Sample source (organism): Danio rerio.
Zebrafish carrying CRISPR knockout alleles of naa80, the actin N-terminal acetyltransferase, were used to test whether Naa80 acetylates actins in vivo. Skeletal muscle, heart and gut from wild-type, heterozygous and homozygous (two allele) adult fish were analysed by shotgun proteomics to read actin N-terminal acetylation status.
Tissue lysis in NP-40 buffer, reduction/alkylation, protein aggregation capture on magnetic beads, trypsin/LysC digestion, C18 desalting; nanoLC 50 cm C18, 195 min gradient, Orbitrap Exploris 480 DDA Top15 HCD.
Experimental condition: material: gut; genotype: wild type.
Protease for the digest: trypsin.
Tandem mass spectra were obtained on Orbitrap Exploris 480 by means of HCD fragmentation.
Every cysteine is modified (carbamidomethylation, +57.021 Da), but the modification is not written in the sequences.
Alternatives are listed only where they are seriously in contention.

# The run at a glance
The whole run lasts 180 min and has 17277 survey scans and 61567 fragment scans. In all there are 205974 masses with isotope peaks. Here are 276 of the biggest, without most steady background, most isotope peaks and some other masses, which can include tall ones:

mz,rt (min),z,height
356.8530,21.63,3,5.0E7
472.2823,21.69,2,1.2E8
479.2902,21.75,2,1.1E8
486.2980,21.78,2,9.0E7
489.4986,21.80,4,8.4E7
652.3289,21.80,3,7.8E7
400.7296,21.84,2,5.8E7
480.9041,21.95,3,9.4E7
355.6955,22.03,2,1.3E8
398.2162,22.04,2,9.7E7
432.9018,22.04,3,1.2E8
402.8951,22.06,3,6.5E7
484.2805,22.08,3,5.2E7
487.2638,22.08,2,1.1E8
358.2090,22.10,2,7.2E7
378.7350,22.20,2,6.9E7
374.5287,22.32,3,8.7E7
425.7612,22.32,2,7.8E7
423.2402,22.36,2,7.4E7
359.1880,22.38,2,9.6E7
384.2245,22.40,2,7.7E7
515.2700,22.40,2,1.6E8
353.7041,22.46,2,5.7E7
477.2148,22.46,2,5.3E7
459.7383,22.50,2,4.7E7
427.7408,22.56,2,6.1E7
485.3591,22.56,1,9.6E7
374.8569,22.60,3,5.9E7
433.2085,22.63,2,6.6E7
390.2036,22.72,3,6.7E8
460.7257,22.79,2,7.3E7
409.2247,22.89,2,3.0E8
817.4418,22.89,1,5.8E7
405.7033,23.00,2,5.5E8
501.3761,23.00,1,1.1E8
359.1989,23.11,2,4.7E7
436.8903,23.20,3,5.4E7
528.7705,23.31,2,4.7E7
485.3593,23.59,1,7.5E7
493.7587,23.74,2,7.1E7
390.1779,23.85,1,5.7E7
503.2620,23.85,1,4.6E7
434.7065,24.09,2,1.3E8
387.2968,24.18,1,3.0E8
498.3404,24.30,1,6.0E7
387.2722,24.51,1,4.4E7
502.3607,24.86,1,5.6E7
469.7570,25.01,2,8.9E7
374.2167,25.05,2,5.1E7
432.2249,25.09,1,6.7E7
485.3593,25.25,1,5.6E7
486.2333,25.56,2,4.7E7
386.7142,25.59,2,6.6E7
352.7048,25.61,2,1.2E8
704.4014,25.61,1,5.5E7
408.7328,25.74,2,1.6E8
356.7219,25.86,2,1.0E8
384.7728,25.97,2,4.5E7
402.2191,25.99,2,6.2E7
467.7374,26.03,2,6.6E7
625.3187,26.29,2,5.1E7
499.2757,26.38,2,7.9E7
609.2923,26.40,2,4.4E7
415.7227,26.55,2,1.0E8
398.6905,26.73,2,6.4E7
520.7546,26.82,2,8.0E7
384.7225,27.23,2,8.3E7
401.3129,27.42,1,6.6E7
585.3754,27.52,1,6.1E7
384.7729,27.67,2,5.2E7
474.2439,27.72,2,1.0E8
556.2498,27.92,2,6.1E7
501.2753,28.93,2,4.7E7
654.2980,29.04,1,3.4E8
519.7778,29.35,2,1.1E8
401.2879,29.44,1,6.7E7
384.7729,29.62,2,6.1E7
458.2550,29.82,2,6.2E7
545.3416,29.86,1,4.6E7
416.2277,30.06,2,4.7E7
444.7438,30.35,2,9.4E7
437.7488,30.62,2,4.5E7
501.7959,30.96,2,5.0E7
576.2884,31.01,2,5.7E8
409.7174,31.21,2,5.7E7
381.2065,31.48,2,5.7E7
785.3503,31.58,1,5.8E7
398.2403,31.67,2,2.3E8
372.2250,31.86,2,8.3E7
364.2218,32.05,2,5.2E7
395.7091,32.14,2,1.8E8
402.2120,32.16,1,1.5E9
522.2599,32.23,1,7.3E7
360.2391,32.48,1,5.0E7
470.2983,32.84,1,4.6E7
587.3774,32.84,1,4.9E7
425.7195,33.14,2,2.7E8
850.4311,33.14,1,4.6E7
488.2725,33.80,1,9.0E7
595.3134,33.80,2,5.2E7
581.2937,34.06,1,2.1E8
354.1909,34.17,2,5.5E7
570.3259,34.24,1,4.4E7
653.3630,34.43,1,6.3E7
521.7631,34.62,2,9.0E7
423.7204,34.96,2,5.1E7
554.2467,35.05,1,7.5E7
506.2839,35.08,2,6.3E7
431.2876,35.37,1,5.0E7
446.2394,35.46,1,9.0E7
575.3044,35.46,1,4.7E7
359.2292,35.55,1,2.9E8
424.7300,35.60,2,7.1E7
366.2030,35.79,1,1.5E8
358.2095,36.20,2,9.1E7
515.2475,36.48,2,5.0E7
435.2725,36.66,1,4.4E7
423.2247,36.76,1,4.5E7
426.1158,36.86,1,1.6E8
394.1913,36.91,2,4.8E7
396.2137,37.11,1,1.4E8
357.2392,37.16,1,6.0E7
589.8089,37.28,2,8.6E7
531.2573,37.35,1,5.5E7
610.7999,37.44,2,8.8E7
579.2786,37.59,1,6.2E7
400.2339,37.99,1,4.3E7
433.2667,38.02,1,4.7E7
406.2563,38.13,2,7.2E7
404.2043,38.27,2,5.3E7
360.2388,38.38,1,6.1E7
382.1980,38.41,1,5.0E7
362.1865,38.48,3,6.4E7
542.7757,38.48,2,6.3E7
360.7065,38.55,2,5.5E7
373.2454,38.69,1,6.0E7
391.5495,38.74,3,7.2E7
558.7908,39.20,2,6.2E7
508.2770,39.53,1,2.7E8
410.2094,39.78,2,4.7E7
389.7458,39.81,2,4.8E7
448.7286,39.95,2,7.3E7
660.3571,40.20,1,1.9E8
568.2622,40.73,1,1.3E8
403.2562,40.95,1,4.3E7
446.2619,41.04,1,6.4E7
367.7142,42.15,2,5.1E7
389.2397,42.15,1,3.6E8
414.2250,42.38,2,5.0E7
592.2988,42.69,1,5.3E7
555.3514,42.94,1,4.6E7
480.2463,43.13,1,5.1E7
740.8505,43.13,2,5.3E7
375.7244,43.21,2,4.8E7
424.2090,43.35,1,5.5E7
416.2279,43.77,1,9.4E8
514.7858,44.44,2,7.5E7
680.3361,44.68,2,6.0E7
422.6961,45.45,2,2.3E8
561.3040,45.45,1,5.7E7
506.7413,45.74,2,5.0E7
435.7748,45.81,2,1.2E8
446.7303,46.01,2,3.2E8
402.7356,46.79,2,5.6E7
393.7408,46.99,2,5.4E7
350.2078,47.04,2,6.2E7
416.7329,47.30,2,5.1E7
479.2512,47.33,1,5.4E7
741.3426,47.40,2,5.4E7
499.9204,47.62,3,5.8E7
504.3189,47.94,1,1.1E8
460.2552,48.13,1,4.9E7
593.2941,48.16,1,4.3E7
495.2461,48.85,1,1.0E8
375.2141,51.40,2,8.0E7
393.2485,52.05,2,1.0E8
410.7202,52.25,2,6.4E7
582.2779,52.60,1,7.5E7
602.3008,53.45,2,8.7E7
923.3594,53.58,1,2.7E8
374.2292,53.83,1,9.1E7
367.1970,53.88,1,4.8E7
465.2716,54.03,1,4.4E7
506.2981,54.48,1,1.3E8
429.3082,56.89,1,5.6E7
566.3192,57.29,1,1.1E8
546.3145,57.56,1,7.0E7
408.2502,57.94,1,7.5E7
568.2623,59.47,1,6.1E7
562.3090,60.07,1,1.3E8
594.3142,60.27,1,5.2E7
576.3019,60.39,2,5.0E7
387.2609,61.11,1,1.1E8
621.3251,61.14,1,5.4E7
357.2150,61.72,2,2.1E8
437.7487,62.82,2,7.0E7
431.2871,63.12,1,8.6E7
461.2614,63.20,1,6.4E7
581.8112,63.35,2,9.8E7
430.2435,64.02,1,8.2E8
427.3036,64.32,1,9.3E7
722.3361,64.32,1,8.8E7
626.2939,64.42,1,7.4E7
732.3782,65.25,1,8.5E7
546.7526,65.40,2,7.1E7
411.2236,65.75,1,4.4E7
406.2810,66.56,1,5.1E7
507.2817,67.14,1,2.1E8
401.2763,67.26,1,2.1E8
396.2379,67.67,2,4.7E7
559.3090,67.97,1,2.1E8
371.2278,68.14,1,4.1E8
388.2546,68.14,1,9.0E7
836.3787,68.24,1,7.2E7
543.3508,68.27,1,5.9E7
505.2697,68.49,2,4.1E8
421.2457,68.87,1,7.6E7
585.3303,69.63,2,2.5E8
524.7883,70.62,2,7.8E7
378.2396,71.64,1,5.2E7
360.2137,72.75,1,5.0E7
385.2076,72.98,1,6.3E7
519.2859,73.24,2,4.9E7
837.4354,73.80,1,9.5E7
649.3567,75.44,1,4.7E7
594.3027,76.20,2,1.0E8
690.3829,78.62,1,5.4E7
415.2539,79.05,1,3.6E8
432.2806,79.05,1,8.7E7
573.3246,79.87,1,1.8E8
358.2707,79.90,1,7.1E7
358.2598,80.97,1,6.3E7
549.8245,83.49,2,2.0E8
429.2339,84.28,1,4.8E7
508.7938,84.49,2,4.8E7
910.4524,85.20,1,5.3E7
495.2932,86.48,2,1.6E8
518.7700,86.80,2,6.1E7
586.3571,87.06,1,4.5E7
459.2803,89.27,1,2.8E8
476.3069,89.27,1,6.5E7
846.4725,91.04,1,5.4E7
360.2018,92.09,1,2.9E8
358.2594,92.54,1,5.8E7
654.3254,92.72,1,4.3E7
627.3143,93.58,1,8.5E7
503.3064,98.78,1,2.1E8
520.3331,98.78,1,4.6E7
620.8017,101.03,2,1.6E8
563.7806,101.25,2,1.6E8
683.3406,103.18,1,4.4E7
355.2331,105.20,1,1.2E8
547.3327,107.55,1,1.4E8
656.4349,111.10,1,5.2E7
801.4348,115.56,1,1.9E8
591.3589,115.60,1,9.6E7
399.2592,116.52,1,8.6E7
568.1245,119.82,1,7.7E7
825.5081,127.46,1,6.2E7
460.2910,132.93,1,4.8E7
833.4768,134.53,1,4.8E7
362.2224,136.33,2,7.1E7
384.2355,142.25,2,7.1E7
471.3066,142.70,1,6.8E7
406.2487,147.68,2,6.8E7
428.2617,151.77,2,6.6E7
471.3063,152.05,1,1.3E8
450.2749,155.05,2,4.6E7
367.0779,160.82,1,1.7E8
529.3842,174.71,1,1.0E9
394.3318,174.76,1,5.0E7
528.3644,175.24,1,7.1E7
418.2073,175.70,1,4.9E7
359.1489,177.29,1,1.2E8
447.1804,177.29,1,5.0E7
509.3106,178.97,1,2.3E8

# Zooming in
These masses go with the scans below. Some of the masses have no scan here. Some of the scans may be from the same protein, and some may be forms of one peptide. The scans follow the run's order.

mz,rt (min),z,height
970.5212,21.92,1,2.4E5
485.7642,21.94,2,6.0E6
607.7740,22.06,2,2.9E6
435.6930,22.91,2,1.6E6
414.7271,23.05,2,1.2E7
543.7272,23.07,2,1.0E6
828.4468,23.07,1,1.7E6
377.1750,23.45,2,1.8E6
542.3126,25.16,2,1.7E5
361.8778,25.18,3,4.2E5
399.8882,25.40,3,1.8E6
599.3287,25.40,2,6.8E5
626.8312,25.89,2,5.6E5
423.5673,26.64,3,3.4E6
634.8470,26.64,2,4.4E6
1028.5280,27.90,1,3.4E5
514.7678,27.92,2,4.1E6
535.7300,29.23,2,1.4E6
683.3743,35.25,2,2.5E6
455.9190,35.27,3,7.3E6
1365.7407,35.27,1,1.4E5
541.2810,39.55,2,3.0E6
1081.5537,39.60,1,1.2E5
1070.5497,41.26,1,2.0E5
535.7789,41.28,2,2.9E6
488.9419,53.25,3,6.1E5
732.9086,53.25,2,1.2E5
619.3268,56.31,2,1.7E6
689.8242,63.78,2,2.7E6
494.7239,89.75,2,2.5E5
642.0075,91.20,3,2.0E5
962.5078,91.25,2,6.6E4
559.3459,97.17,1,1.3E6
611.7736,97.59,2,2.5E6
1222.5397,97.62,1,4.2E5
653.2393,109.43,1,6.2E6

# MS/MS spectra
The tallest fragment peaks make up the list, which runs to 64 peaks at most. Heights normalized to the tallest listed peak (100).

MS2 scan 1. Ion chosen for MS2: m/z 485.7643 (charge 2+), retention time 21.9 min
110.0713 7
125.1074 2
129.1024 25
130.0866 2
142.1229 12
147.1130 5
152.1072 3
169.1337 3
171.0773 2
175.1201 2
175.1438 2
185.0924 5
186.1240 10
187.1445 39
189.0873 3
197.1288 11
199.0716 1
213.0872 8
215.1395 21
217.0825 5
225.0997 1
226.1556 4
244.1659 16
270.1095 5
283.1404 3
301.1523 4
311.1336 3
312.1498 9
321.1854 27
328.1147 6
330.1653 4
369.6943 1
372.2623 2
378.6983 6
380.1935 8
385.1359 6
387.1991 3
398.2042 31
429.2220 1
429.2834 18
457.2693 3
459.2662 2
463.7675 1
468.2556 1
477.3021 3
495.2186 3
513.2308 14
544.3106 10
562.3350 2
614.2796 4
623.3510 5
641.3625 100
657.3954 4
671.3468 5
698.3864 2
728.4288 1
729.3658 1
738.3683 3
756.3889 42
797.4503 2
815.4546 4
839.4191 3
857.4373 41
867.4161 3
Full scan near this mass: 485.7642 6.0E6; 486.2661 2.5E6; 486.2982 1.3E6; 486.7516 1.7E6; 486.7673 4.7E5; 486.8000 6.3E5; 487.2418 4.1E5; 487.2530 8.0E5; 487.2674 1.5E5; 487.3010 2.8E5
Candidate: ITDPDGKPK (99%)
Source protein: Filamin-A isoform X1 (flna, A0A8M3AYA1)
Marked peaks: {"y1": 147.1130, "y2": 244.1659, "y3": 372.2623, "y4": 429.2834, "y5": 544.3106, "y6": 641.3625, "y6^2": 321.1854, "y7": 756.3889, "y7^2": 378.6983, "y8": 857.4373, "y8^2": 429.2220, "b2": 215.1395, "b3": 330.1653, "y1-18": 129.1024, "y1-17": 130.0866, "y2-18": 226.1556, "y6-18": 623.3510, "y7-18^2": 369.6943, "y8-18": 839.4191, "b2-18": 197.1288, "a2": 187.1445, "internal DP-28": 185.0924, "internal GK": 186.1240, "internal TD-28": 189.0873, "internal TD-18": 199.0716, "internal DP": 213.0872, "internal TD": 217.0825, "internal PDG": 270.1095, "internal DGK": 301.1523, "internal DPD": 328.1147, "internal DPDG": 385.1359, "internal PDGK": 398.2042}

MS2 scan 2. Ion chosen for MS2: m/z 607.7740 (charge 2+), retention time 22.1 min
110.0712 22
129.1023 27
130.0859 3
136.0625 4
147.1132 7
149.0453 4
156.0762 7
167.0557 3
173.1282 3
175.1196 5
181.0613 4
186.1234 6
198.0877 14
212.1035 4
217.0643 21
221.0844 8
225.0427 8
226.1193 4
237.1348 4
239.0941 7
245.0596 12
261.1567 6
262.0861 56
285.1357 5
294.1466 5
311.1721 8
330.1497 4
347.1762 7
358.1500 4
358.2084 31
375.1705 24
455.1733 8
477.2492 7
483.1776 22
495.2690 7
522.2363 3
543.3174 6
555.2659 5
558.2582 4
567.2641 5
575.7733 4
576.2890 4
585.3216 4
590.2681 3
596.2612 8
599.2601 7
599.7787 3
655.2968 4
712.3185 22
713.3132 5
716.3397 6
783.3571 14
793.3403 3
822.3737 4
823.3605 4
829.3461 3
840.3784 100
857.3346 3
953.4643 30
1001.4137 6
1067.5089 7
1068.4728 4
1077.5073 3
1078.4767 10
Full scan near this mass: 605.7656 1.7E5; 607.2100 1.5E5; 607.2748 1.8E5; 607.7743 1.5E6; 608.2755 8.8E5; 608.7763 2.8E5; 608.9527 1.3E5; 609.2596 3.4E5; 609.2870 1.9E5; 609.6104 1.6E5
Candidate: M(+15.99)NIGAGCHPNK (99%)
Source protein: Filamin-A isoform X1 (flna, A0A8M3AYA1)
Marked peaks: {"y1": 147.1132, "y2": 261.1567, "y3": 358.2084, "y4": 495.2690, "y5": 655.2968, "y6": 712.3185, "y7": 783.3571, "y8": 840.3784, "y9": 953.4643, "y10": 1067.5089, "b2": 262.0861, "b3": 375.1705, "b8": 857.3346, "y1-18": 129.1023, "y1-17": 130.0859, "y8-17": 823.3605, "b2-64": 198.0877, "b2-17": 245.0596, "b3-64": 311.1721, "b8-64": 793.3403, "a3": 347.1762, "a8": 829.3461, "prec-64^2": 575.7733, "prec-17^2": 599.2601, "internal PN": 212.1035, "immonium H": 110.0712}

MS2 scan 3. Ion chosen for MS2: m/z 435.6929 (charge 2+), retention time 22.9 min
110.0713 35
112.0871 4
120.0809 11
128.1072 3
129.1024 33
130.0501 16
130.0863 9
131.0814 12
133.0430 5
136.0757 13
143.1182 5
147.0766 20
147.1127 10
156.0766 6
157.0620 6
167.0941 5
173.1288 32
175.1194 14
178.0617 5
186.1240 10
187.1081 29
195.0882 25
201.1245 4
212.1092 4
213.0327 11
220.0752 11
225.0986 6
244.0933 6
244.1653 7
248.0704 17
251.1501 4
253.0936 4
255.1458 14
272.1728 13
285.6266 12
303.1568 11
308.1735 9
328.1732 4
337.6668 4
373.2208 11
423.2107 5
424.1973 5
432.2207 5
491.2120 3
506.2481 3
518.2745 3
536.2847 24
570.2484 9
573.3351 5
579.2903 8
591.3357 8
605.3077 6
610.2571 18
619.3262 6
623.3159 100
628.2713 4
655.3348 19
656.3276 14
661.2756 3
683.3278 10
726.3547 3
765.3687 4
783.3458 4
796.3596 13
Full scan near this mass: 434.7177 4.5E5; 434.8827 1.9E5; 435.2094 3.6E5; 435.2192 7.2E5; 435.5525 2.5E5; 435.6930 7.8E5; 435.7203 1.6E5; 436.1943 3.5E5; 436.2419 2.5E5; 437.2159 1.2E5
Candidate: SCSYTPR (99%)
Source protein: Filamin-A isoform X1 (flna, A0A8M3AYA1)
Marked peaks: {"y1": 175.1194, "y2": 272.1728, "y3": 373.2208, "y4": 536.2847, "y5": 623.3159, "y6": 783.3458, "b2": 248.0704, "y2-17": 255.1458, "y4-18": 518.2745, "y5-18": 605.3077, "y5-18^2": 303.1568, "a2": 220.0752, "immonium R-17": 112.0871, "immonium C(cam)": 133.0430, "immonium Y": 136.0757}

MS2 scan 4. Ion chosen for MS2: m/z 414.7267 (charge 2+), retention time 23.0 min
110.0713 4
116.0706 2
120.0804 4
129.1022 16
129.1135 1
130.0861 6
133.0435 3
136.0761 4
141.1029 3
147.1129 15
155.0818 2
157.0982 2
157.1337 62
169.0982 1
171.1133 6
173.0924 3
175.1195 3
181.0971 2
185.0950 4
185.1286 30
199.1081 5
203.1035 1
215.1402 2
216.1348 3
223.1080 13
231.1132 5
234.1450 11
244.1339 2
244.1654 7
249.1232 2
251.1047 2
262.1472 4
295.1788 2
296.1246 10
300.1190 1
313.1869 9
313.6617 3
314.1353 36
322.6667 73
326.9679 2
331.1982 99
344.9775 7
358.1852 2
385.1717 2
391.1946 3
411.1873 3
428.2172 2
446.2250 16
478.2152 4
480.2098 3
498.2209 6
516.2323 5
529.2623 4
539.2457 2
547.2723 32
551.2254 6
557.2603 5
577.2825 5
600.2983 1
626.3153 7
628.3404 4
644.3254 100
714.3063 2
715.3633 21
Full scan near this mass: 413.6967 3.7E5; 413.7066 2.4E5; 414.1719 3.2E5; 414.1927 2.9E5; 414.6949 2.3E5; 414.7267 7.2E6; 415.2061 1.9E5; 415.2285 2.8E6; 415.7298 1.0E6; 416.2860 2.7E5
Candidate: IAPTDPSK (99%)
Source protein: Filamin-A isoform X1 (flna, A0A8M3AYA1)
Marked peaks: {"y1": 147.1129, "y2": 234.1450, "y3": 331.1982, "y4": 446.2250, "y5": 547.2723, "y6": 644.3254, "y6^2": 322.6667, "y7": 715.3633, "y7^2": 358.1852, "b2": 185.1286, "y1-18": 129.1022, "y1-17": 130.0861, "y2-18": 216.1348, "y3-18": 313.1869, "y4-18": 428.2172, "y5-18": 529.2623, "y6-18": 626.3153, "y6-18^2": 313.6617, "a2": 157.1337, "internal AP-28": 141.1029, "internal AP": 169.0982, "internal PT-28": 171.1133, "internal PT-18": 181.0971, "internal PT": 199.1081, "internal PTD-18": 296.1246, "internal DPS": 300.1190, "internal PTD": 314.1353, "internal APTD": 385.1717, "internal PTDP": 411.1873, "internal PTDPS": 498.2209}

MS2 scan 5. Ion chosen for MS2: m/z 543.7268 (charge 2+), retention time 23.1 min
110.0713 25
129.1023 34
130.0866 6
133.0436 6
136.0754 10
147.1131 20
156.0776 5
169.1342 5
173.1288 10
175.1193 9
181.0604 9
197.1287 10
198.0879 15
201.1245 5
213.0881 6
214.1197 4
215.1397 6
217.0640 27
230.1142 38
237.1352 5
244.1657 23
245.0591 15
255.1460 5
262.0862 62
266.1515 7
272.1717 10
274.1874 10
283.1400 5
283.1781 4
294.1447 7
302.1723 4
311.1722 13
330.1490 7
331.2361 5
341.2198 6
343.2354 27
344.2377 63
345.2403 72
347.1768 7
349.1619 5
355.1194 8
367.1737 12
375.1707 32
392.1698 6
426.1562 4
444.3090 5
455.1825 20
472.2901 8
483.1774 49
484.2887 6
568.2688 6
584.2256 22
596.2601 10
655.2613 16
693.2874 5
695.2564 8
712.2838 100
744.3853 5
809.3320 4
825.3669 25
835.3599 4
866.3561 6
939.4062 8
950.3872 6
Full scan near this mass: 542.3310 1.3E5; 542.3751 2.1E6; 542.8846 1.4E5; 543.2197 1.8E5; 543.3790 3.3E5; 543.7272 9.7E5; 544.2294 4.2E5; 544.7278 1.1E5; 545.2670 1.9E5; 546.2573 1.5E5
Relative to scan 2, the neutral mass is about 128.09 Da lighter. Shared peaks include that scan's b2 and b3. Shifted by that mass: that scan's y3 to 230.1142 (y2 here), y4 to 367.1737 (y3 here), y6 to 584.2256 (y5 here), y7 to 655.2613 (y6 here), y8 to 712.2838 (y7 here).
Candidate: M(+15.99)NIGAGCHPN (99%)
Source protein: Filamin-A isoform X1 (flna, A0A8M3AYA1)
Marked peaks: {"y2": 230.1142, "y3": 367.1737, "y5": 584.2256, "y6": 655.2613, "y7": 712.2838, "y8": 825.3669, "y9": 939.4062, "b2": 262.0862, "b3": 375.1707, "y2-17": 213.0881, "y3-18": 349.1619, "y7-17": 695.2564, "b2-64": 198.0879, "b2-17": 245.0591, "b3-64": 311.1722, "a3": 347.1768, "internal GCH": 355.1194, "internal AGCH": 426.1562, "immonium H": 110.0713, "immonium C(cam)": 133.0436}

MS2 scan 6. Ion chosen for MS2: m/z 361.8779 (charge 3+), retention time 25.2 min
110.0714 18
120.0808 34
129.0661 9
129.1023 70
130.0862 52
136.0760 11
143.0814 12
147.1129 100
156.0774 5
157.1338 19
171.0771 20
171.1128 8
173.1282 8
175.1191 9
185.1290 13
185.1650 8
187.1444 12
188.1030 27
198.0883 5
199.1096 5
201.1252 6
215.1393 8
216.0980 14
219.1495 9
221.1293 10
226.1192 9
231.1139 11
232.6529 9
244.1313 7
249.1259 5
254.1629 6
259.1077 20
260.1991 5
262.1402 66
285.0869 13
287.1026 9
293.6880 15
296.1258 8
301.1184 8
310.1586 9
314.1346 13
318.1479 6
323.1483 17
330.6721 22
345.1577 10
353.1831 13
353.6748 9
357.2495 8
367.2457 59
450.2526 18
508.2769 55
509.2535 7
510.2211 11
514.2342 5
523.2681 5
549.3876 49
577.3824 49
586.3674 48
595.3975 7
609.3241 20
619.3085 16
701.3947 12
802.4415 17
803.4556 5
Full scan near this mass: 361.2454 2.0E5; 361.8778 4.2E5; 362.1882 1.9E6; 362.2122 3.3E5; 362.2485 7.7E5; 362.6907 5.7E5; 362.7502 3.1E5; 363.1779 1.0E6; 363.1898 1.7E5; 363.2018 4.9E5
Against scan 4, the neutral mass is about 255.17 Da heavier. The peaks in common include that scan's b2. Moved by the same mass, divided by the ion's charge: scan 4's y3 to 586.3674 (y5 here), y4 to 701.3947 (y6 here), y5 to 802.4415 (y7 here), y6^2 to 450.2526 (y8^2 here).
Candidate: IAPTDPSKVR (85%); or something else (15%)
Source protein: Filamin-A isoform X1 (flna, A0A8M3AYA1)
Marked peaks: {"y1": 175.1191, "y5": 586.3674, "y5^2": 293.6880, "y6": 701.3947, "y7": 802.4415, "y8^2": 450.2526, "b2": 185.1290, "a2": 157.1338}

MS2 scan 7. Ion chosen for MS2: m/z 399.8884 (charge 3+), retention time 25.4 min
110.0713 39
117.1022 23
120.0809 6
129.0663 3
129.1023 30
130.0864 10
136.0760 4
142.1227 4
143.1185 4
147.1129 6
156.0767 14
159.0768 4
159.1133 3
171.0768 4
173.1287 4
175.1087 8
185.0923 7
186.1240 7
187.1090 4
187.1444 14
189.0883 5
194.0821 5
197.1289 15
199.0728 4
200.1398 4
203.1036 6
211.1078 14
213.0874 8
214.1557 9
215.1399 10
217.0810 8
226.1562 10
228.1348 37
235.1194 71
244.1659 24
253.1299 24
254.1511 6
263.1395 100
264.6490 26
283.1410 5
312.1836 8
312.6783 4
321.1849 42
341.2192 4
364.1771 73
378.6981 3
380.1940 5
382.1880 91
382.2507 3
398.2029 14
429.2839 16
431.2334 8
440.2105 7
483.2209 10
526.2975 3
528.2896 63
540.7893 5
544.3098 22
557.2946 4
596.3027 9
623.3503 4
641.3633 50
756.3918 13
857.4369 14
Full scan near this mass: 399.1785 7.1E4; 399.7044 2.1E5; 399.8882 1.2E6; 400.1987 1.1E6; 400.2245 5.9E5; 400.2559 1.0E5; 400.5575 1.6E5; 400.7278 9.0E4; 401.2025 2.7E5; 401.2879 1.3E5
Against scan 1, the neutral mass is about 227.13 Da heavier. The peaks in common include that scan's y2, y4, y5, y6, y6^2, y7, y7^2 and y8. Shifted by that mass: scan 1's b3 to 557.2946 (b5 here).
Candidate: VQITDPDGKPK (99%)
Source protein: Filamin-A isoform X1 (flna, A0A8M3AYA1)
Marked peaks: {"y1": 147.1129, "y2": 244.1659, "y4": 429.2839, "y5": 544.3098, "y6": 641.3633, "y6^2": 321.1849, "y7": 756.3918, "y7^2": 378.6981, "y8": 857.4369, "b2": 228.1348, "b3": 341.2192, "b5": 557.2946, "y1-18": 129.1023, "y1-17": 130.0864, "y2-18": 226.1562, "y5-18": 526.2975, "y6-18": 623.3503, "y6-18^2": 312.1836, "y10-18^2": 540.7893, "b2-17": 211.1078, "a2": 200.1398, "internal PDGK": 398.2029}

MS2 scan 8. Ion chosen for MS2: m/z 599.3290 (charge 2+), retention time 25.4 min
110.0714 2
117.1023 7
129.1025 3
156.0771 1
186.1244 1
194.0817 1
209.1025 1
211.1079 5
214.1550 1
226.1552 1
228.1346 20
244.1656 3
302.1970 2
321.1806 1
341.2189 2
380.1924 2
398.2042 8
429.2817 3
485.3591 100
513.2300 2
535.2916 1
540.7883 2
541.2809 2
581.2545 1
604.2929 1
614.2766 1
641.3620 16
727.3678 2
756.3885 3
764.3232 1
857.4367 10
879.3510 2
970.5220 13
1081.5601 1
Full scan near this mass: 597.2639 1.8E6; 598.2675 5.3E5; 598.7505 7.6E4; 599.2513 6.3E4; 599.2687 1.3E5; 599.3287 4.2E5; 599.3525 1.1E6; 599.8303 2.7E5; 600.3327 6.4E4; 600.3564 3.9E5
The same neutral mass as scan 7, at another charge and at about the same time. Recurring here: that scan's b2, b3, y2, y4, y6, y6^2, y7 and y8.
Candidate: VQITDPDGKPK (99%)
Source protein: Filamin-A isoform X1 (flna, A0A8M3AYA1)
Marked peaks: {"y2": 244.1656, "y4": 429.2817, "y6": 641.3620, "y6^2": 321.1806, "y7": 756.3885, "y8": 857.4367, "y9": 970.5220, "b2": 228.1346, "b3": 341.2189, "y1-18": 129.1025, "y2-18": 226.1552, "y10-17": 1081.5601, "y10-18^2": 540.7883, "y10-17^2": 541.2809, "b2-17": 211.1079, "internal PDGK": 398.2042}

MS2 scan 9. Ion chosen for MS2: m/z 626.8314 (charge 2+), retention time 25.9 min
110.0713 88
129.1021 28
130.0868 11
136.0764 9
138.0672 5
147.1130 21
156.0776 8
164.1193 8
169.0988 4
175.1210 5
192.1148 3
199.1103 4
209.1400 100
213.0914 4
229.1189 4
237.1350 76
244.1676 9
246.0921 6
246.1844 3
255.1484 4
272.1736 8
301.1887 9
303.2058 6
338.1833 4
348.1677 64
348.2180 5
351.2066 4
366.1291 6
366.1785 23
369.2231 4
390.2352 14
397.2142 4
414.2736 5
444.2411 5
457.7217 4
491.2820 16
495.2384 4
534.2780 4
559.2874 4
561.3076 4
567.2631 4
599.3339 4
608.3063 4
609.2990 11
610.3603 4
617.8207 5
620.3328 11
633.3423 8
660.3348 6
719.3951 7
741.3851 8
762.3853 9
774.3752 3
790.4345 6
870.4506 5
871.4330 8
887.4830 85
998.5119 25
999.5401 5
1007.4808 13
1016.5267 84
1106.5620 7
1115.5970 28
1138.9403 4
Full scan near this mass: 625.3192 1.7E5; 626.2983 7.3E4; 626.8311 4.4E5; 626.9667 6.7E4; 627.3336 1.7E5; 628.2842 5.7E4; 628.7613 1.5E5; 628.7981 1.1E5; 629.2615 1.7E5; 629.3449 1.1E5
Candidate: HVEPAVETSGVK (99%)
Source protein: Filamin-A isoform X1 (flna, A0A8M3AYA1)
Marked peaks: {"y1": 147.1130, "y2": 246.1844, "y3": 303.2058, "y4": 390.2352, "y5": 491.2820, "y6": 620.3328, "y7": 719.3951, "y8": 790.4345, "y9": 887.4830, "y9^2": 444.2411, "y10": 1016.5267, "y11": 1115.5970, "b2": 237.1350, "b3": 366.1785, "b6": 633.3423, "b7": 762.3853, "b10": 1007.4808, "b11": 1106.5620, "y1-18": 129.1021, "y1-17": 130.0868, "y9-17": 870.4506, "y10-18": 998.5119, "b3-18": 348.1677, "b10-18^2": 495.2384, "a2": 209.1400, "a3": 338.1833, "prec-18^2": 617.8207, "internal PA": 169.0988, "internal VE": 229.1189, "immonium H": 110.0713}

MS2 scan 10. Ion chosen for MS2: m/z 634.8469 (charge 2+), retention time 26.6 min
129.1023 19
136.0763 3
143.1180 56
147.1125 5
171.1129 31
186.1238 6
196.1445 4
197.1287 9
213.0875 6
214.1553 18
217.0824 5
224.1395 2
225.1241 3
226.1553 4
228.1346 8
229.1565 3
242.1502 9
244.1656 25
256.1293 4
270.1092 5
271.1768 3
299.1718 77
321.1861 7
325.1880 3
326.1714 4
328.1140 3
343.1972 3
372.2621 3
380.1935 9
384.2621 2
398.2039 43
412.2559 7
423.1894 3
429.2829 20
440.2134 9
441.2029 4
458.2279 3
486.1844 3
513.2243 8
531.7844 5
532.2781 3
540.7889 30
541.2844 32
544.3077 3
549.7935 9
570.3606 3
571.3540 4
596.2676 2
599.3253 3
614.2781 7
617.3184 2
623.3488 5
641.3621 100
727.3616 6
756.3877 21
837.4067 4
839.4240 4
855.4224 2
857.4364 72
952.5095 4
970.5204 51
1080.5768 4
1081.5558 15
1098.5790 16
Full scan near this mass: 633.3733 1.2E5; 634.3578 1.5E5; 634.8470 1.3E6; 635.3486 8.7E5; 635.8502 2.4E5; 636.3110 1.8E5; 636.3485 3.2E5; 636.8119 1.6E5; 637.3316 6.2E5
Against scan 8, the neutral mass is about 71.04 Da heavier. Recurring here: scan 8's y2, y4, y6, y6^2, y7, y8 and y9. Moved by the same mass: scan 8's b2 to 299.1718 (b3 here), b3 to 412.2559 (b4 here).
Candidate: AVQITDPDGKPK (99%)
Source protein: Filamin-A isoform X1 (flna, A0A8M3AYA1)
Marked peaks: {"y1": 147.1125, "y2": 244.1656, "y3": 372.2621, "y4": 429.2829, "y5": 544.3077, "y6": 641.3621, "y6^2": 321.1861, "y7": 756.3877, "y8": 857.4364, "y9": 970.5204, "y10": 1098.5790, "y10^2": 549.7935, "y11^2": 599.3253, "b2": 171.1129, "b3": 299.1718, "b4": 412.2559, "y1-18": 129.1023, "y2-18": 226.1553, "y6-18": 623.3488, "y8-18": 839.4240, "y9-18": 952.5095, "y10-18": 1080.5768, "y10-17": 1081.5558, "y10-18^2": 540.7889, "y10-17^2": 541.2844, "a2": 143.1180, "a3": 271.1768, "a4": 384.2621, "internal GK": 186.1238, "internal DP": 213.0875, "internal QI-28": 214.1553, "internal TD": 217.0824, "internal VQ": 228.1346, "internal QI": 242.1502, "internal PDG": 270.1092, "internal QIT-18": 325.1880, "internal DPD": 328.1140, "internal QIT": 343.1972, "internal PDGK": 398.2039, "internal QITD": 458.2279}

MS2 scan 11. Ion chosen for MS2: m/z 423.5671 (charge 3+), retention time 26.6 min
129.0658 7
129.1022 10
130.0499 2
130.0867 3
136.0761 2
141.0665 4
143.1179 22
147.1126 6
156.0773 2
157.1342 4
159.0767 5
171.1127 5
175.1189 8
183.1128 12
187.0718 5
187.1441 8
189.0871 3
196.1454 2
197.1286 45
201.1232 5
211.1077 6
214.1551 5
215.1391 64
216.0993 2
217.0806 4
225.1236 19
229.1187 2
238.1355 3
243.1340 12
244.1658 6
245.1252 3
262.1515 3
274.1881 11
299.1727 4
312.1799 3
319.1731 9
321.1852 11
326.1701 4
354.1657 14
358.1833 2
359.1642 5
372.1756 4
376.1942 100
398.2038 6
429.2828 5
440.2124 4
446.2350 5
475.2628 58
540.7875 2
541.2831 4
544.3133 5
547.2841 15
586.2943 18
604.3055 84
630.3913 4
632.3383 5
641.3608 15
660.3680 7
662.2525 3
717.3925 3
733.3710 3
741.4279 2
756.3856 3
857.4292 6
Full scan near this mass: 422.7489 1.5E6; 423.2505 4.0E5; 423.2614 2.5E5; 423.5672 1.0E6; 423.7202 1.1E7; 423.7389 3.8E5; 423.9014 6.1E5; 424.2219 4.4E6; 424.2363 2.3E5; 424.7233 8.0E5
The same neutral mass as scan 10, at another charge and at about the same time. Recurring here: scan 10's y1, y2, y4, y5, y6, y6^2, y7 and y8.
Candidate: AVQITDPDGKPK (90%)
Source protein: Filamin-A isoform X1 (flna, A0A8M3AYA1)
Marked peaks: {"y1": 147.1126, "y2": 244.1658, "y4": 429.2828, "y5": 544.3133, "y6": 641.3608, "y6^2": 321.1852, "y7": 756.3856, "y8": 857.4292, "b2": 171.1127, "b3": 299.1727, "y1-18": 129.1022, "y1-17": 130.0867, "y6-18^2": 312.1799, "y10-18^2": 540.7875, "y10-17^2": 541.2831, "a2": 143.1179}

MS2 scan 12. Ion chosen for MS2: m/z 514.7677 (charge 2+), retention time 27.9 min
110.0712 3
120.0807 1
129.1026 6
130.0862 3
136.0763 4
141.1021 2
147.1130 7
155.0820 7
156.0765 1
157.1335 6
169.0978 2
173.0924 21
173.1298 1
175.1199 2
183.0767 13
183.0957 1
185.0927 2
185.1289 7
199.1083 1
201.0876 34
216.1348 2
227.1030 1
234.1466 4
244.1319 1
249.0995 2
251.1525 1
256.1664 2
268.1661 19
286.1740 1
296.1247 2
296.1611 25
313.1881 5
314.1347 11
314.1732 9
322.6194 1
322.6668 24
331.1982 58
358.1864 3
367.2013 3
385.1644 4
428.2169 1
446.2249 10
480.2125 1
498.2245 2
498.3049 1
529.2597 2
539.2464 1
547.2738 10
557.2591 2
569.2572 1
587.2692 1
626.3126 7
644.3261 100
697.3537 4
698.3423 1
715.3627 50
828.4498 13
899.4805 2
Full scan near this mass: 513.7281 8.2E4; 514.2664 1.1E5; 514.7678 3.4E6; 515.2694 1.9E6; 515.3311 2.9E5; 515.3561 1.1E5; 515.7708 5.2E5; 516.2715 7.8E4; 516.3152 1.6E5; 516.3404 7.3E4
Relative to scan 4, this peptide measures about 200.08 Da heavier. Shared peaks include scan 4's y2, y3, y4, y5, y6, y6^2, y7 and y7^2.
Candidate: EAIAPTDPSK (99%)
Source protein: Filamin-A isoform X1 (flna, A0A8M3AYA1)
Marked peaks: {"y1": 147.1130, "y2": 234.1466, "y3": 331.1982, "y4": 446.2249, "y5": 547.2738, "y6": 644.3261, "y6^2": 322.6668, "y7": 715.3627, "y7^2": 358.1864, "y8": 828.4498, "y9": 899.4805, "b2": 201.0876, "b3": 314.1732, "b7": 698.3423, "y1-18": 129.1026, "y1-17": 130.0862, "y2-18": 216.1348, "y3-18": 313.1881, "y4-18": 428.2169, "y5-18": 529.2597, "y6-18": 626.3126, "y7-18": 697.3537, "b2-18": 183.0767, "b3-18": 296.1611, "b4-18": 367.2013, "a2": 173.0924, "a3": 286.1740, "internal AP-28": 141.1021, "internal AI-28": 157.1335, "internal AP": 169.0978, "internal PS": 185.0927, "internal AI": 185.1289, "internal PT": 199.1083, "internal AIA": 256.1664, "internal PTD-18": 296.1247, "internal PTD": 314.1347, "internal PTDPS": 498.2245}

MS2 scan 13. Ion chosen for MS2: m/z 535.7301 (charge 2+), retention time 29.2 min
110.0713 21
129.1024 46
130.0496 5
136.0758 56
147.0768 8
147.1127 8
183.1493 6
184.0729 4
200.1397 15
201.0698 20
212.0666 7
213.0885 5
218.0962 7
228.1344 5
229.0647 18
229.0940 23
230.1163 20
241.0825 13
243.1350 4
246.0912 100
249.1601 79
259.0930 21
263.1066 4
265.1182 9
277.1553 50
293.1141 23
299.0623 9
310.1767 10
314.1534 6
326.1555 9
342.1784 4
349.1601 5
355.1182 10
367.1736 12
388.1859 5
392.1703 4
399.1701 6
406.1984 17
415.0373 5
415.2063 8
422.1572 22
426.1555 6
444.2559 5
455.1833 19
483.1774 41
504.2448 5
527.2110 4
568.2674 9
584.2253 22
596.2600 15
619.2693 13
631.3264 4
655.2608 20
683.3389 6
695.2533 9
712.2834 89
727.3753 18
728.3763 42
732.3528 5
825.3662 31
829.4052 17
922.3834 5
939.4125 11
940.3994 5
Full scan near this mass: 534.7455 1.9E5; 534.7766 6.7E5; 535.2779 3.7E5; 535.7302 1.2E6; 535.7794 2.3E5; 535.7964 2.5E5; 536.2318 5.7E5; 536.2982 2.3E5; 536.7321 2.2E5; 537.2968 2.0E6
Relative to scan 5, the neutral mass is about 15.99 Da lighter. The peaks in common include scan 5's y2, y3, y5, y6, y7, y8 and y9. Shifted by that mass: that scan's b2 to 246.0912.
Candidate: MNIGAGCHPN (99%)
Source protein: Filamin-A isoform X1 (flna, A0A8M3AYA1)
Marked peaks: {"y2": 230.1163, "y3": 367.1736, "y4": 527.2110, "y5": 584.2253, "y6": 655.2608, "y7": 712.2834, "y8": 825.3662, "y9": 939.4125, "b2": 246.0912, "y2-17": 213.0885, "y3-18": 349.1601, "y7-17": 695.2533, "y9-17": 922.3834, "b2-17": 229.0647, "b4-17": 399.1701, "a2": 218.0962, "internal GCH": 355.1182, "internal AGCH": 426.1555, "immonium H": 110.0713}

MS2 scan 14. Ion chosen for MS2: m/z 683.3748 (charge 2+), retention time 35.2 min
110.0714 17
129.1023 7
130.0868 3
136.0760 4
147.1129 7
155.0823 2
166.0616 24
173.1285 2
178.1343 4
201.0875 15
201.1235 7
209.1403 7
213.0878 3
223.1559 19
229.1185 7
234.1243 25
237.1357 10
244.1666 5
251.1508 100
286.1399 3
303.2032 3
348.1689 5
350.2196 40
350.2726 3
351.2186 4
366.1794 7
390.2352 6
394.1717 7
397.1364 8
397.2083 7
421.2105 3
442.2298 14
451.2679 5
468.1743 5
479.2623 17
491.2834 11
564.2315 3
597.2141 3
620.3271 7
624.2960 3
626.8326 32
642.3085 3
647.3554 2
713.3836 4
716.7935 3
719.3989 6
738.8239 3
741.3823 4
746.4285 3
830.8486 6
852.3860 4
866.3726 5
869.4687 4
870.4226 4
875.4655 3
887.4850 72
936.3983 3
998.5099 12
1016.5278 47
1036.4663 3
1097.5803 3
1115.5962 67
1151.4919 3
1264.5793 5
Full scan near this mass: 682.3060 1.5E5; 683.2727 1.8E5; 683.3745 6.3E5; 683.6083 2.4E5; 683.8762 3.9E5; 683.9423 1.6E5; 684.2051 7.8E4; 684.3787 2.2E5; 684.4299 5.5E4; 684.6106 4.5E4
Against scan 9, this peptide measures about 113.09 Da heavier. Recurring here: scan 9's y3, y4, y5, y6, y7, y9, y10 and y11. Shifted by that mass: scan 9's b2 to 350.2196 (b3 here), b3 to 479.2623 (b4 here), b6 to 746.4285 (b7 here), b7 to 875.4655 (b8 here).
Candidate: LHVEPAVETSGVK (99%)
Source protein: Filamin-A isoform X1 (flna, A0A8M3AYA1)
Marked peaks: {"y1": 147.1129, "y3": 303.2032, "y4": 390.2352, "y5": 491.2834, "y6": 620.3271, "y7": 719.3989, "y9": 887.4850, "y10": 1016.5278, "y11": 1115.5962, "y12^2": 626.8326, "b2": 251.1508, "b3": 350.2196, "b4": 479.2623, "b6": 647.3554, "b7": 746.4285, "b8": 875.4655, "y1-18": 129.1023, "y1-17": 130.0868, "y9-18": 869.4687, "y10-18": 998.5099, "y11-18": 1097.5803, "a2": 223.1559, "a4": 451.2679, "internal VE-28": 201.1235, "internal HV-28": 209.1403, "internal VE": 229.1185, "internal HV": 237.1357, "internal HVE-18": 348.1689, "internal HVE": 366.1794, "internal VEPA": 397.2083, "immonium H": 110.0714}

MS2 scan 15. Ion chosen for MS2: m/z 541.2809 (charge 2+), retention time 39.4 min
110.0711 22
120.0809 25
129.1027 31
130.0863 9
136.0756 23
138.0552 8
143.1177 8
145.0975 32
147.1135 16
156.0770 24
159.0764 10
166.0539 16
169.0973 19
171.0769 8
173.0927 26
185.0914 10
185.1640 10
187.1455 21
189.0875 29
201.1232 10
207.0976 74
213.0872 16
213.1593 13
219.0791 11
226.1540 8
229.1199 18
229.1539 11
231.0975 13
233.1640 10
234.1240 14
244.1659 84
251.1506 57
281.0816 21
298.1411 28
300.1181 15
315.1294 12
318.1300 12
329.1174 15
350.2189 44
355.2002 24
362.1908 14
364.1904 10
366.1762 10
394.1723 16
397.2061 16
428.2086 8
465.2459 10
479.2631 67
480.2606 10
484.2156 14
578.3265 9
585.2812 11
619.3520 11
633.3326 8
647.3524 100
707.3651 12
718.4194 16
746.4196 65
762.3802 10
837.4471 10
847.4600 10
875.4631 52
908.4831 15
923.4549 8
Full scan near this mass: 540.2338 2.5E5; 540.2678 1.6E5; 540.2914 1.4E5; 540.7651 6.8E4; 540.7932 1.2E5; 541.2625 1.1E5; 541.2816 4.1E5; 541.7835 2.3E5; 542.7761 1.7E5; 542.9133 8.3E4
Against scan 14, the neutral mass is about 284.19 Da lighter. Shared peaks include that scan's b2, b3, b4, b6, b7 and b8. Moved by the same mass: that scan's y5 to 207.0976 (y2 here).
Candidate: LHVEPAVETS (99%)
Source protein: Filamin-A isoform X1 (flna, A0A8M3AYA1)
Marked peaks: {"y2": 207.0976, "b2": 251.1506, "b3": 350.2189, "b4": 479.2631, "b6": 647.3524, "b7": 746.4196, "b8": 875.4631, "y2-18": 189.0875, "y3-18": 318.1300, "internal EPA": 298.1411, "internal HVE": 366.1762, "internal VEPA": 397.2061, "immonium H": 110.0711}

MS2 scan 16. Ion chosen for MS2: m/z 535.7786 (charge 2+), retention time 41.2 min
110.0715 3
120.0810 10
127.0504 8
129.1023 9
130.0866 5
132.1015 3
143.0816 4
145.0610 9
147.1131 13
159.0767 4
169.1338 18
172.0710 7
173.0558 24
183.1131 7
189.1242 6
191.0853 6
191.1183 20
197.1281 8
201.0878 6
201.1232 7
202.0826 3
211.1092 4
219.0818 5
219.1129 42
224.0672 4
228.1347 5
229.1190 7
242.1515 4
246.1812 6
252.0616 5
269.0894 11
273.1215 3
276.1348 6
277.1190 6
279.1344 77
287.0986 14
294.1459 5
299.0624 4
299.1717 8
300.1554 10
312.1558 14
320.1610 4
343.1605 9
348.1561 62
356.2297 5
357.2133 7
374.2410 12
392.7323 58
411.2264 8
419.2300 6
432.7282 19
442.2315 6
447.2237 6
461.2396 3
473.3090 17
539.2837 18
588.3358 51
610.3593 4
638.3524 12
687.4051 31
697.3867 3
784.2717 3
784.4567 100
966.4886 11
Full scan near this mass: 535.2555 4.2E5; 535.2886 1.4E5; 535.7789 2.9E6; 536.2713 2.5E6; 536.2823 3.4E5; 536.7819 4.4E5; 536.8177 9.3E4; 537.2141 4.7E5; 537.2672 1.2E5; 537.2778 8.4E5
Candidate: DGNPVDVQVK (99%)
Source protein: Filamin-A isoform X1 (flna, A0A8M3AYA1)
Marked peaks: {"y1": 147.1131, "y2": 246.1812, "y3": 374.2410, "y4": 473.3090, "y5": 588.3358, "y6": 687.4051, "y7": 784.4567, "y7^2": 392.7323, "b2": 173.0558, "b3": 287.0986, "y1-18": 129.1023, "y1-17": 130.0866, "y3-18": 356.2297, "y3-17": 357.2133, "b3-18": 269.0894, "a2": 145.0610, "internal PV-28": 169.1338, "internal GN": 172.0710, "internal PV": 197.1281, "internal VQ": 228.1347, "internal PVD": 312.1558, "internal DVQ": 343.1605, "internal PVDV": 411.2264, "internal VDVQ": 442.2315, "internal PVDVQ": 539.2837, "internal PVDVQV": 638.3524}

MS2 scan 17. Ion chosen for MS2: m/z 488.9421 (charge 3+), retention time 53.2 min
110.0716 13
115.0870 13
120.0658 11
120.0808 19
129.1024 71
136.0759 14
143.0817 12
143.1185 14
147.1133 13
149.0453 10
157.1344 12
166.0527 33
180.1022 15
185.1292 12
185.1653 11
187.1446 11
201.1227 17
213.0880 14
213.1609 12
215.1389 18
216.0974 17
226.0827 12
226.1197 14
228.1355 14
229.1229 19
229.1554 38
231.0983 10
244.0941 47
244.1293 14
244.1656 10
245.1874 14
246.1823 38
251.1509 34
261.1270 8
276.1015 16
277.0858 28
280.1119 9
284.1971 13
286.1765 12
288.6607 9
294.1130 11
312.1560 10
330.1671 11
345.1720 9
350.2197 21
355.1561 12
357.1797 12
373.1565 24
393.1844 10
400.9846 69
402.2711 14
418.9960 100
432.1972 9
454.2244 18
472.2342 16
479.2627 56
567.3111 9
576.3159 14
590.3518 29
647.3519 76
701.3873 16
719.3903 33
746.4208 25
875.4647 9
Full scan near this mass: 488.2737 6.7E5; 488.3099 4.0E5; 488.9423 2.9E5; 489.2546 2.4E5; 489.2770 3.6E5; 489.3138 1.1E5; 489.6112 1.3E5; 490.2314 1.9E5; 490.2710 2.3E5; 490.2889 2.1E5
Relative to scan 14, this peptide measures about 99.07 Da heavier. The peaks in common include scan 14's b2, b3, b4, b6, b7 and b8. Shifted by that mass: scan 14's y1 to 246.1823 (y2 here), y3 to 402.2711 (y4 here), y5 to 590.3518 (y6 here), y6 to 719.3903 (y7 here).
Candidate: LHVEPAVETSGVKV (99%)
Source protein: Filamin-A isoform X1 (flna, A0A8M3AYA1)
Marked peaks: {"y2": 246.1823, "y4": 402.2711, "y6": 590.3518, "y7": 719.3903, "b2": 251.1509, "b3": 350.2197, "b4": 479.2627, "b5": 576.3159, "b5^2": 288.6607, "b6": 647.3519, "b7": 746.4208, "b8": 875.4647, "y2-17": 229.1554, "y7-18": 701.3873, "internal SGV-18": 226.1197, "internal SGV": 244.1293, "internal VET-18": 312.1560, "internal VET": 330.1671, "immonium H": 110.0716}

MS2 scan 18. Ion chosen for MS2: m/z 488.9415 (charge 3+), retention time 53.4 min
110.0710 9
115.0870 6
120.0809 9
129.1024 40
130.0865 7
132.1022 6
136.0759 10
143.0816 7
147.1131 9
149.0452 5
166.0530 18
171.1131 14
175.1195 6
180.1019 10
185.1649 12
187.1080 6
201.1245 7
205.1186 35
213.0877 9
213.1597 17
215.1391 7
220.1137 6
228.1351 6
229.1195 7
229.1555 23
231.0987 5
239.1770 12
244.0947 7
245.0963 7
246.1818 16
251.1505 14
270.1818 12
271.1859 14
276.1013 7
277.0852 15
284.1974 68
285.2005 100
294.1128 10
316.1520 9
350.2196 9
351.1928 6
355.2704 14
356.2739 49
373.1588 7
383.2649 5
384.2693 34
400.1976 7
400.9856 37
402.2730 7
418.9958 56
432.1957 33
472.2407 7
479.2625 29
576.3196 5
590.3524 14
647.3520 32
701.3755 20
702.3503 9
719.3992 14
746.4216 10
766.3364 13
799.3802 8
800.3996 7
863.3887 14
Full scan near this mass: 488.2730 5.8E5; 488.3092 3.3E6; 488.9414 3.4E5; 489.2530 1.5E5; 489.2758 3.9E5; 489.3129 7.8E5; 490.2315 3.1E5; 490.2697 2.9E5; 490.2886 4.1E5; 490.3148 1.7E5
Same precursor as scan 17 and at about the same time. Recurring here: scan 17's b4, b5, b6, b7, y2, y4, y6 and y7.
Candidate: LHVEPAVETSGVKV (99%)
Source protein: Filamin-A isoform X1 (flna, A0A8M3AYA1)
Marked peaks: {"y2": 246.1818, "y4": 402.2730, "y6": 590.3524, "y7": 719.3992, "b2": 251.1505, "b3": 350.2196, "b4": 479.2625, "b5": 576.3196, "b6": 647.3520, "b7": 746.4216, "y2-17": 229.1555, "y7-18^2": 351.1928, "immonium H": 110.0710}

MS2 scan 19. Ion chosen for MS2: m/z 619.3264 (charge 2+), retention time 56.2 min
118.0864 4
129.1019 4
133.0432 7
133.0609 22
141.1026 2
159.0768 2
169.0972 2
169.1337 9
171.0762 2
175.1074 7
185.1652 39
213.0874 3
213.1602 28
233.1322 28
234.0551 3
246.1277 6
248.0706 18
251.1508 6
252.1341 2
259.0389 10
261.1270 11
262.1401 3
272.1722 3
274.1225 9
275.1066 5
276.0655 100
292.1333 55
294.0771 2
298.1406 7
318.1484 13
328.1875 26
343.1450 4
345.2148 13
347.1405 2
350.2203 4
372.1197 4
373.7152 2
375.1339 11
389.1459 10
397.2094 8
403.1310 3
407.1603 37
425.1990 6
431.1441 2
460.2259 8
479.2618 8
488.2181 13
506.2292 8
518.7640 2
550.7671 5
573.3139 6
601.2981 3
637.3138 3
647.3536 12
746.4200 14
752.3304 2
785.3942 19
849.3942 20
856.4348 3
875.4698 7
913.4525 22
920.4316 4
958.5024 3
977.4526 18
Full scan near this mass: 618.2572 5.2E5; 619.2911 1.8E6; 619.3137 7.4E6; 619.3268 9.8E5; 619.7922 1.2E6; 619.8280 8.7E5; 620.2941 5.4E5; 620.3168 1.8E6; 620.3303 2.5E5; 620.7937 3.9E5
Relative to scan 14, the neutral mass is about 128.10 Da lighter. Recurring here: that scan's b2, b3, b4, b6, b7 and b8. Moved by the same mass: that scan's y3 to 175.1074 (y2 here), y4 to 262.1401 (y3 here).
Candidate: LHVEPAVETSGV (90%)
Source protein: Filamin-A isoform X1 (flna, A0A8M3AYA1)
Marked peaks: {"y1": 118.0864, "y2": 175.1074, "y3": 262.1401, "b2": 251.1508, "b3": 350.2203, "b4": 479.2618, "b6": 647.3536, "b7": 746.4200, "b7^2": 373.7152, "b8": 875.4698, "b9-18": 958.5024}

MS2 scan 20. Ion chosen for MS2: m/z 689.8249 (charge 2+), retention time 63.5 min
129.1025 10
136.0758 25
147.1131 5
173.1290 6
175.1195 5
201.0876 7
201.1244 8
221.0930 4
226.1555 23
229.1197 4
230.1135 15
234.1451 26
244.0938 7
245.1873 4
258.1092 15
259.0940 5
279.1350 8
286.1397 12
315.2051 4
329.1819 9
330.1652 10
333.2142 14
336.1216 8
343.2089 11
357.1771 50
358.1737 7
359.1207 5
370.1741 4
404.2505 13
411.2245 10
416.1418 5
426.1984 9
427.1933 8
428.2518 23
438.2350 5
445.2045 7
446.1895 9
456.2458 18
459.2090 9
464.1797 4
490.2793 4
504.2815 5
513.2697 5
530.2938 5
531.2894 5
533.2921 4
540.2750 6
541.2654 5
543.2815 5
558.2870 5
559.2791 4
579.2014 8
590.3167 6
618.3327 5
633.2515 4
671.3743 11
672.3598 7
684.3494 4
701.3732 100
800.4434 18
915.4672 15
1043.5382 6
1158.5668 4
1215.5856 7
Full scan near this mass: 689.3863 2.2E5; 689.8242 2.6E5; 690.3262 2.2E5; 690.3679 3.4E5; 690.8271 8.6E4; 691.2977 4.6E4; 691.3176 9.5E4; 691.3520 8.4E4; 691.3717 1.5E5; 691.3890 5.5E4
Candidate: YGDQDVPNFPAR (99%)
Source protein: Filamin-A isoform X1 (flna, A0A8M3AYA1)
Marked peaks: {"y1": 175.1195, "y3": 343.2089, "y4": 490.2793, "y6": 701.3732, "y7": 800.4434, "y8": 915.4672, "y9": 1043.5382, "y10": 1158.5668, "y11": 1215.5856, "b2": 221.0930, "b3": 336.1216, "b4": 464.1797, "b5": 579.2014, "y6-17": 684.3494, "y9-18^2": 513.2697, "internal DQD": 359.1207, "internal GDQD": 416.1418, "internal DVPN": 426.1984, "immonium Y": 136.0758}

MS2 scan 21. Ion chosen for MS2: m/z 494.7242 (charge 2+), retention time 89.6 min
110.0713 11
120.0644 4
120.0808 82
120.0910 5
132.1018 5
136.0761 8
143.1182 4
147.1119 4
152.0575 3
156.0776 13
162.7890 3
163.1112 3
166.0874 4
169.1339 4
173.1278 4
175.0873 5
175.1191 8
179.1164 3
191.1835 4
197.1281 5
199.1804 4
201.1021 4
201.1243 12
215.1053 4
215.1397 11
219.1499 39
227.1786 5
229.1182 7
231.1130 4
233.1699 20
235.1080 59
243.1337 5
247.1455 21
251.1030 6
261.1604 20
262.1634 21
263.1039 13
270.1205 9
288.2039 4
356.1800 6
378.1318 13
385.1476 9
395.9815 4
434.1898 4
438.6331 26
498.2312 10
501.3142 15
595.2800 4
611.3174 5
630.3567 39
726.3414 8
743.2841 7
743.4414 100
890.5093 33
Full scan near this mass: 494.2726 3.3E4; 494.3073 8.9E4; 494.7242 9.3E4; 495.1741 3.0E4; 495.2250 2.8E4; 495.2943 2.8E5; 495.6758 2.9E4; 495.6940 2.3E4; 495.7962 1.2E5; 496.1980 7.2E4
Candidate: DFDIIDNH (90%)
Source protein: Filamin-A isoform X1 (flna, A0A8M3AYA1)
Marked peaks: {"y1": 156.0776, "y2": 270.1205, "y3": 385.1476, "y4": 498.2312, "y5": 611.3174, "y6": 726.3414, "b2": 263.1039, "b3": 378.1318, "a2": 235.1080, "immonium H": 110.0713, "immonium F": 120.0808}

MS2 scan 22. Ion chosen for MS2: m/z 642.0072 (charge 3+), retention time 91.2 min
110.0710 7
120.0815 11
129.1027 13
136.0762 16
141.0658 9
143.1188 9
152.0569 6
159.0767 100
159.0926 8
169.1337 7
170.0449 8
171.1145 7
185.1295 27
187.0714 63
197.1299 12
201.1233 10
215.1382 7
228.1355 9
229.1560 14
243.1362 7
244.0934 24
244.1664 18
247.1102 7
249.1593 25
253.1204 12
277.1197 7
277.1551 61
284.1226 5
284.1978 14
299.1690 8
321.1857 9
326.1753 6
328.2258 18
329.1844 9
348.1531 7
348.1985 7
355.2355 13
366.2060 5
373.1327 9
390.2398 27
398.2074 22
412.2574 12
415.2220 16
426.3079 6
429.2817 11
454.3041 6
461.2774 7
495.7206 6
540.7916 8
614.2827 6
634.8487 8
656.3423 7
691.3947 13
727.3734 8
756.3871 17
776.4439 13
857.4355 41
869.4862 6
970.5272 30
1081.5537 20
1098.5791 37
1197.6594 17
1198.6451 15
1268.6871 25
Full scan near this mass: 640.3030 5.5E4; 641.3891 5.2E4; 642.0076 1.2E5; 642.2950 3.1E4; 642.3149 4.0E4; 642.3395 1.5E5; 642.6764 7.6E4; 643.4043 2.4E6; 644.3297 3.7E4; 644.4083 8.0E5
Compared with scan 11, this peptide measures about 655.32 Da heavier. Shared peaks include scan 11's y2, y4, y6^2, y7 and y8.
Candidate: DAGEGLLAVQITDPDGKPK (99%)
Source protein: Filamin-A isoform X1 (flna, A0A8M3AYA1)
Marked peaks: {"y2": 244.1664, "y4": 429.2817, "y6^2": 321.1857, "y7": 756.3871, "y8": 857.4355, "y9": 970.5272, "y10": 1098.5791, "y11": 1197.6594, "y12": 1268.6871, "y12^2": 634.8487, "y13^2": 691.3947, "y15^2": 776.4439, "y17^2": 869.4862, "b2": 187.0714, "b3": 244.0934, "b4": 373.1327, "b8": 727.3734, "y1-18": 129.1027, "y3-17": 355.2355, "y4-17": 412.2574, "y10-17": 1081.5537, "y10-18^2": 540.7916, "a2": 159.0767, "internal GL-28": 143.1188, "internal GL": 171.1145, "internal LA": 185.1295, "internal IT-18": 197.1299, "internal IT": 215.1382, "internal VQ": 228.1355, "internal GLL": 284.1978, "internal PDGK": 398.2074}

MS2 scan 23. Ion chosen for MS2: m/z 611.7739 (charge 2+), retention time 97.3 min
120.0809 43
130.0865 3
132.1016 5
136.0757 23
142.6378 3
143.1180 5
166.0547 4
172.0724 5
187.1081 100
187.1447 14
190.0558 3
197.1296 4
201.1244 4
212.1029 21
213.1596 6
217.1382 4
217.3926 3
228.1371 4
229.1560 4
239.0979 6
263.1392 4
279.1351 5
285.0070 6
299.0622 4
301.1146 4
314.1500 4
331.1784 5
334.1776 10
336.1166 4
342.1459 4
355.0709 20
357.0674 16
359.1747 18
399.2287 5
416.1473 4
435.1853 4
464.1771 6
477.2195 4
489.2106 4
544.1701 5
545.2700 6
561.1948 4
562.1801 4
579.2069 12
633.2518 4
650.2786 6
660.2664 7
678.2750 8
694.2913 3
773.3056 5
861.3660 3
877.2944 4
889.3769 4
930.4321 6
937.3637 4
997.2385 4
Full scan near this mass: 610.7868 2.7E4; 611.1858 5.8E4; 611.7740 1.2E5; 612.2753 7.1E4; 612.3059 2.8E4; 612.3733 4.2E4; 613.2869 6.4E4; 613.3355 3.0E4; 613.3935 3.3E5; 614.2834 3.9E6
Against scan 20, this peptide measures about 156.10 Da lighter. The peaks in common include that scan's b3, b4 and b5. Shifted by that mass: that scan's y3 to 187.1081 (y2 here), y4 to 334.1776 (y3 here), y6 to 545.2700 (y5 here).
Candidate: YGDQDVPNFPA (99%)
Source protein: Filamin-A isoform X1 (flna, A0A8M3AYA1)
Marked peaks: {"y2": 187.1081, "y3": 334.1776, "y5": 545.2700, "b3": 336.1166, "b4": 464.1771, "b5": 579.2069, "b6": 678.2750, "b8": 889.3769, "b5-18": 561.1948, "b5-17": 562.1801, "b6-18": 660.2664, "a6": 650.2786, "internal VP": 197.1296, "internal PN": 212.1029, "internal GDQ": 301.1146, "internal PNF": 359.1747, "immonium F": 120.0809, "immonium Y": 136.0757}

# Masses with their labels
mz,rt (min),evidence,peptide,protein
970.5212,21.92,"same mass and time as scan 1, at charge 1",ITDPDGKPK,flna
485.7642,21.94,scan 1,ITDPDGKPK,flna
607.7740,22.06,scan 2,M(+15.99)NIGAGCHPNK,flna
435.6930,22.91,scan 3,SCSYTPR,flna
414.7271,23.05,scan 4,IAPTDPSK,flna
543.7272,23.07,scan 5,M(+15.99)NIGAGCHPN,flna
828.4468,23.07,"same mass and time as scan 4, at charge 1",IAPTDPSK,flna
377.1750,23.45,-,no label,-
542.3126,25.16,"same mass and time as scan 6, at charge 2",IAPTDPSKVR,flna
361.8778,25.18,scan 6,IAPTDPSKVR,flna
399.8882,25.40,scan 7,VQITDPDGKPK,flna
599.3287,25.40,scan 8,VQITDPDGKPK,flna
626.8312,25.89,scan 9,HVEPAVETSGVK,flna
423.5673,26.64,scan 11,AVQITDPDGKPK,flna
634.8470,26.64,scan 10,AVQITDPDGKPK,flna
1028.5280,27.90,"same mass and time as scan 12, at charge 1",EAIAPTDPSK,flna
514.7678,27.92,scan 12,EAIAPTDPSK,flna
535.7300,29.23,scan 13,MNIGAGCHPN,flna
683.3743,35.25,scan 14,LHVEPAVETSGVK,flna
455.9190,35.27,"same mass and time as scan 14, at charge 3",LHVEPAVETSGVK,flna
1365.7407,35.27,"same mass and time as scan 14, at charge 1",LHVEPAVETSGVK,flna
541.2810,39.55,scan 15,LHVEPAVETS,flna
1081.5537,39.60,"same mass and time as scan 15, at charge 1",LHVEPAVETS,flna
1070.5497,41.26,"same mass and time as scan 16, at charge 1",DGNPVDVQVK,flna
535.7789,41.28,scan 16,DGNPVDVQVK,flna
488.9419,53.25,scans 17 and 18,LHVEPAVETSGVKV,flna
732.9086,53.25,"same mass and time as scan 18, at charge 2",LHVEPAVETSGVKV,flna
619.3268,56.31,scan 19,LHVEPAVETSGV,flna
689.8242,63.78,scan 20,YGDQDVPNFPAR,flna
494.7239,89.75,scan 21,DFDIIDNH,flna
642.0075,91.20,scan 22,DAGEGLLAVQITDPDGKPK,flna
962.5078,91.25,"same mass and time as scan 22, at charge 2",DAGEGLLAVQITDPDGKPK,flna
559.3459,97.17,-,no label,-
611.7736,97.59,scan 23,YGDQDVPNFPA,flna
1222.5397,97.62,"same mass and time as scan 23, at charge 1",YGDQDVPNFPA,flna
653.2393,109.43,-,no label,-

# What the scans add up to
- Scans 1, 2, 3, 4, 5, 6, 7, 8, 9, 10, 11, 12, 13, 14, 15, 16, 17, 18, 19, 20, 21, 22 and 23: 19 peptides of Filamin-A isoform X1 (flna, A0A8M3AYA1). These scans cover residues 719-728, 736-742, 765-775, 926-933, 1064-1075, 1146-1171 and 1484-1502 of its 2552 residues.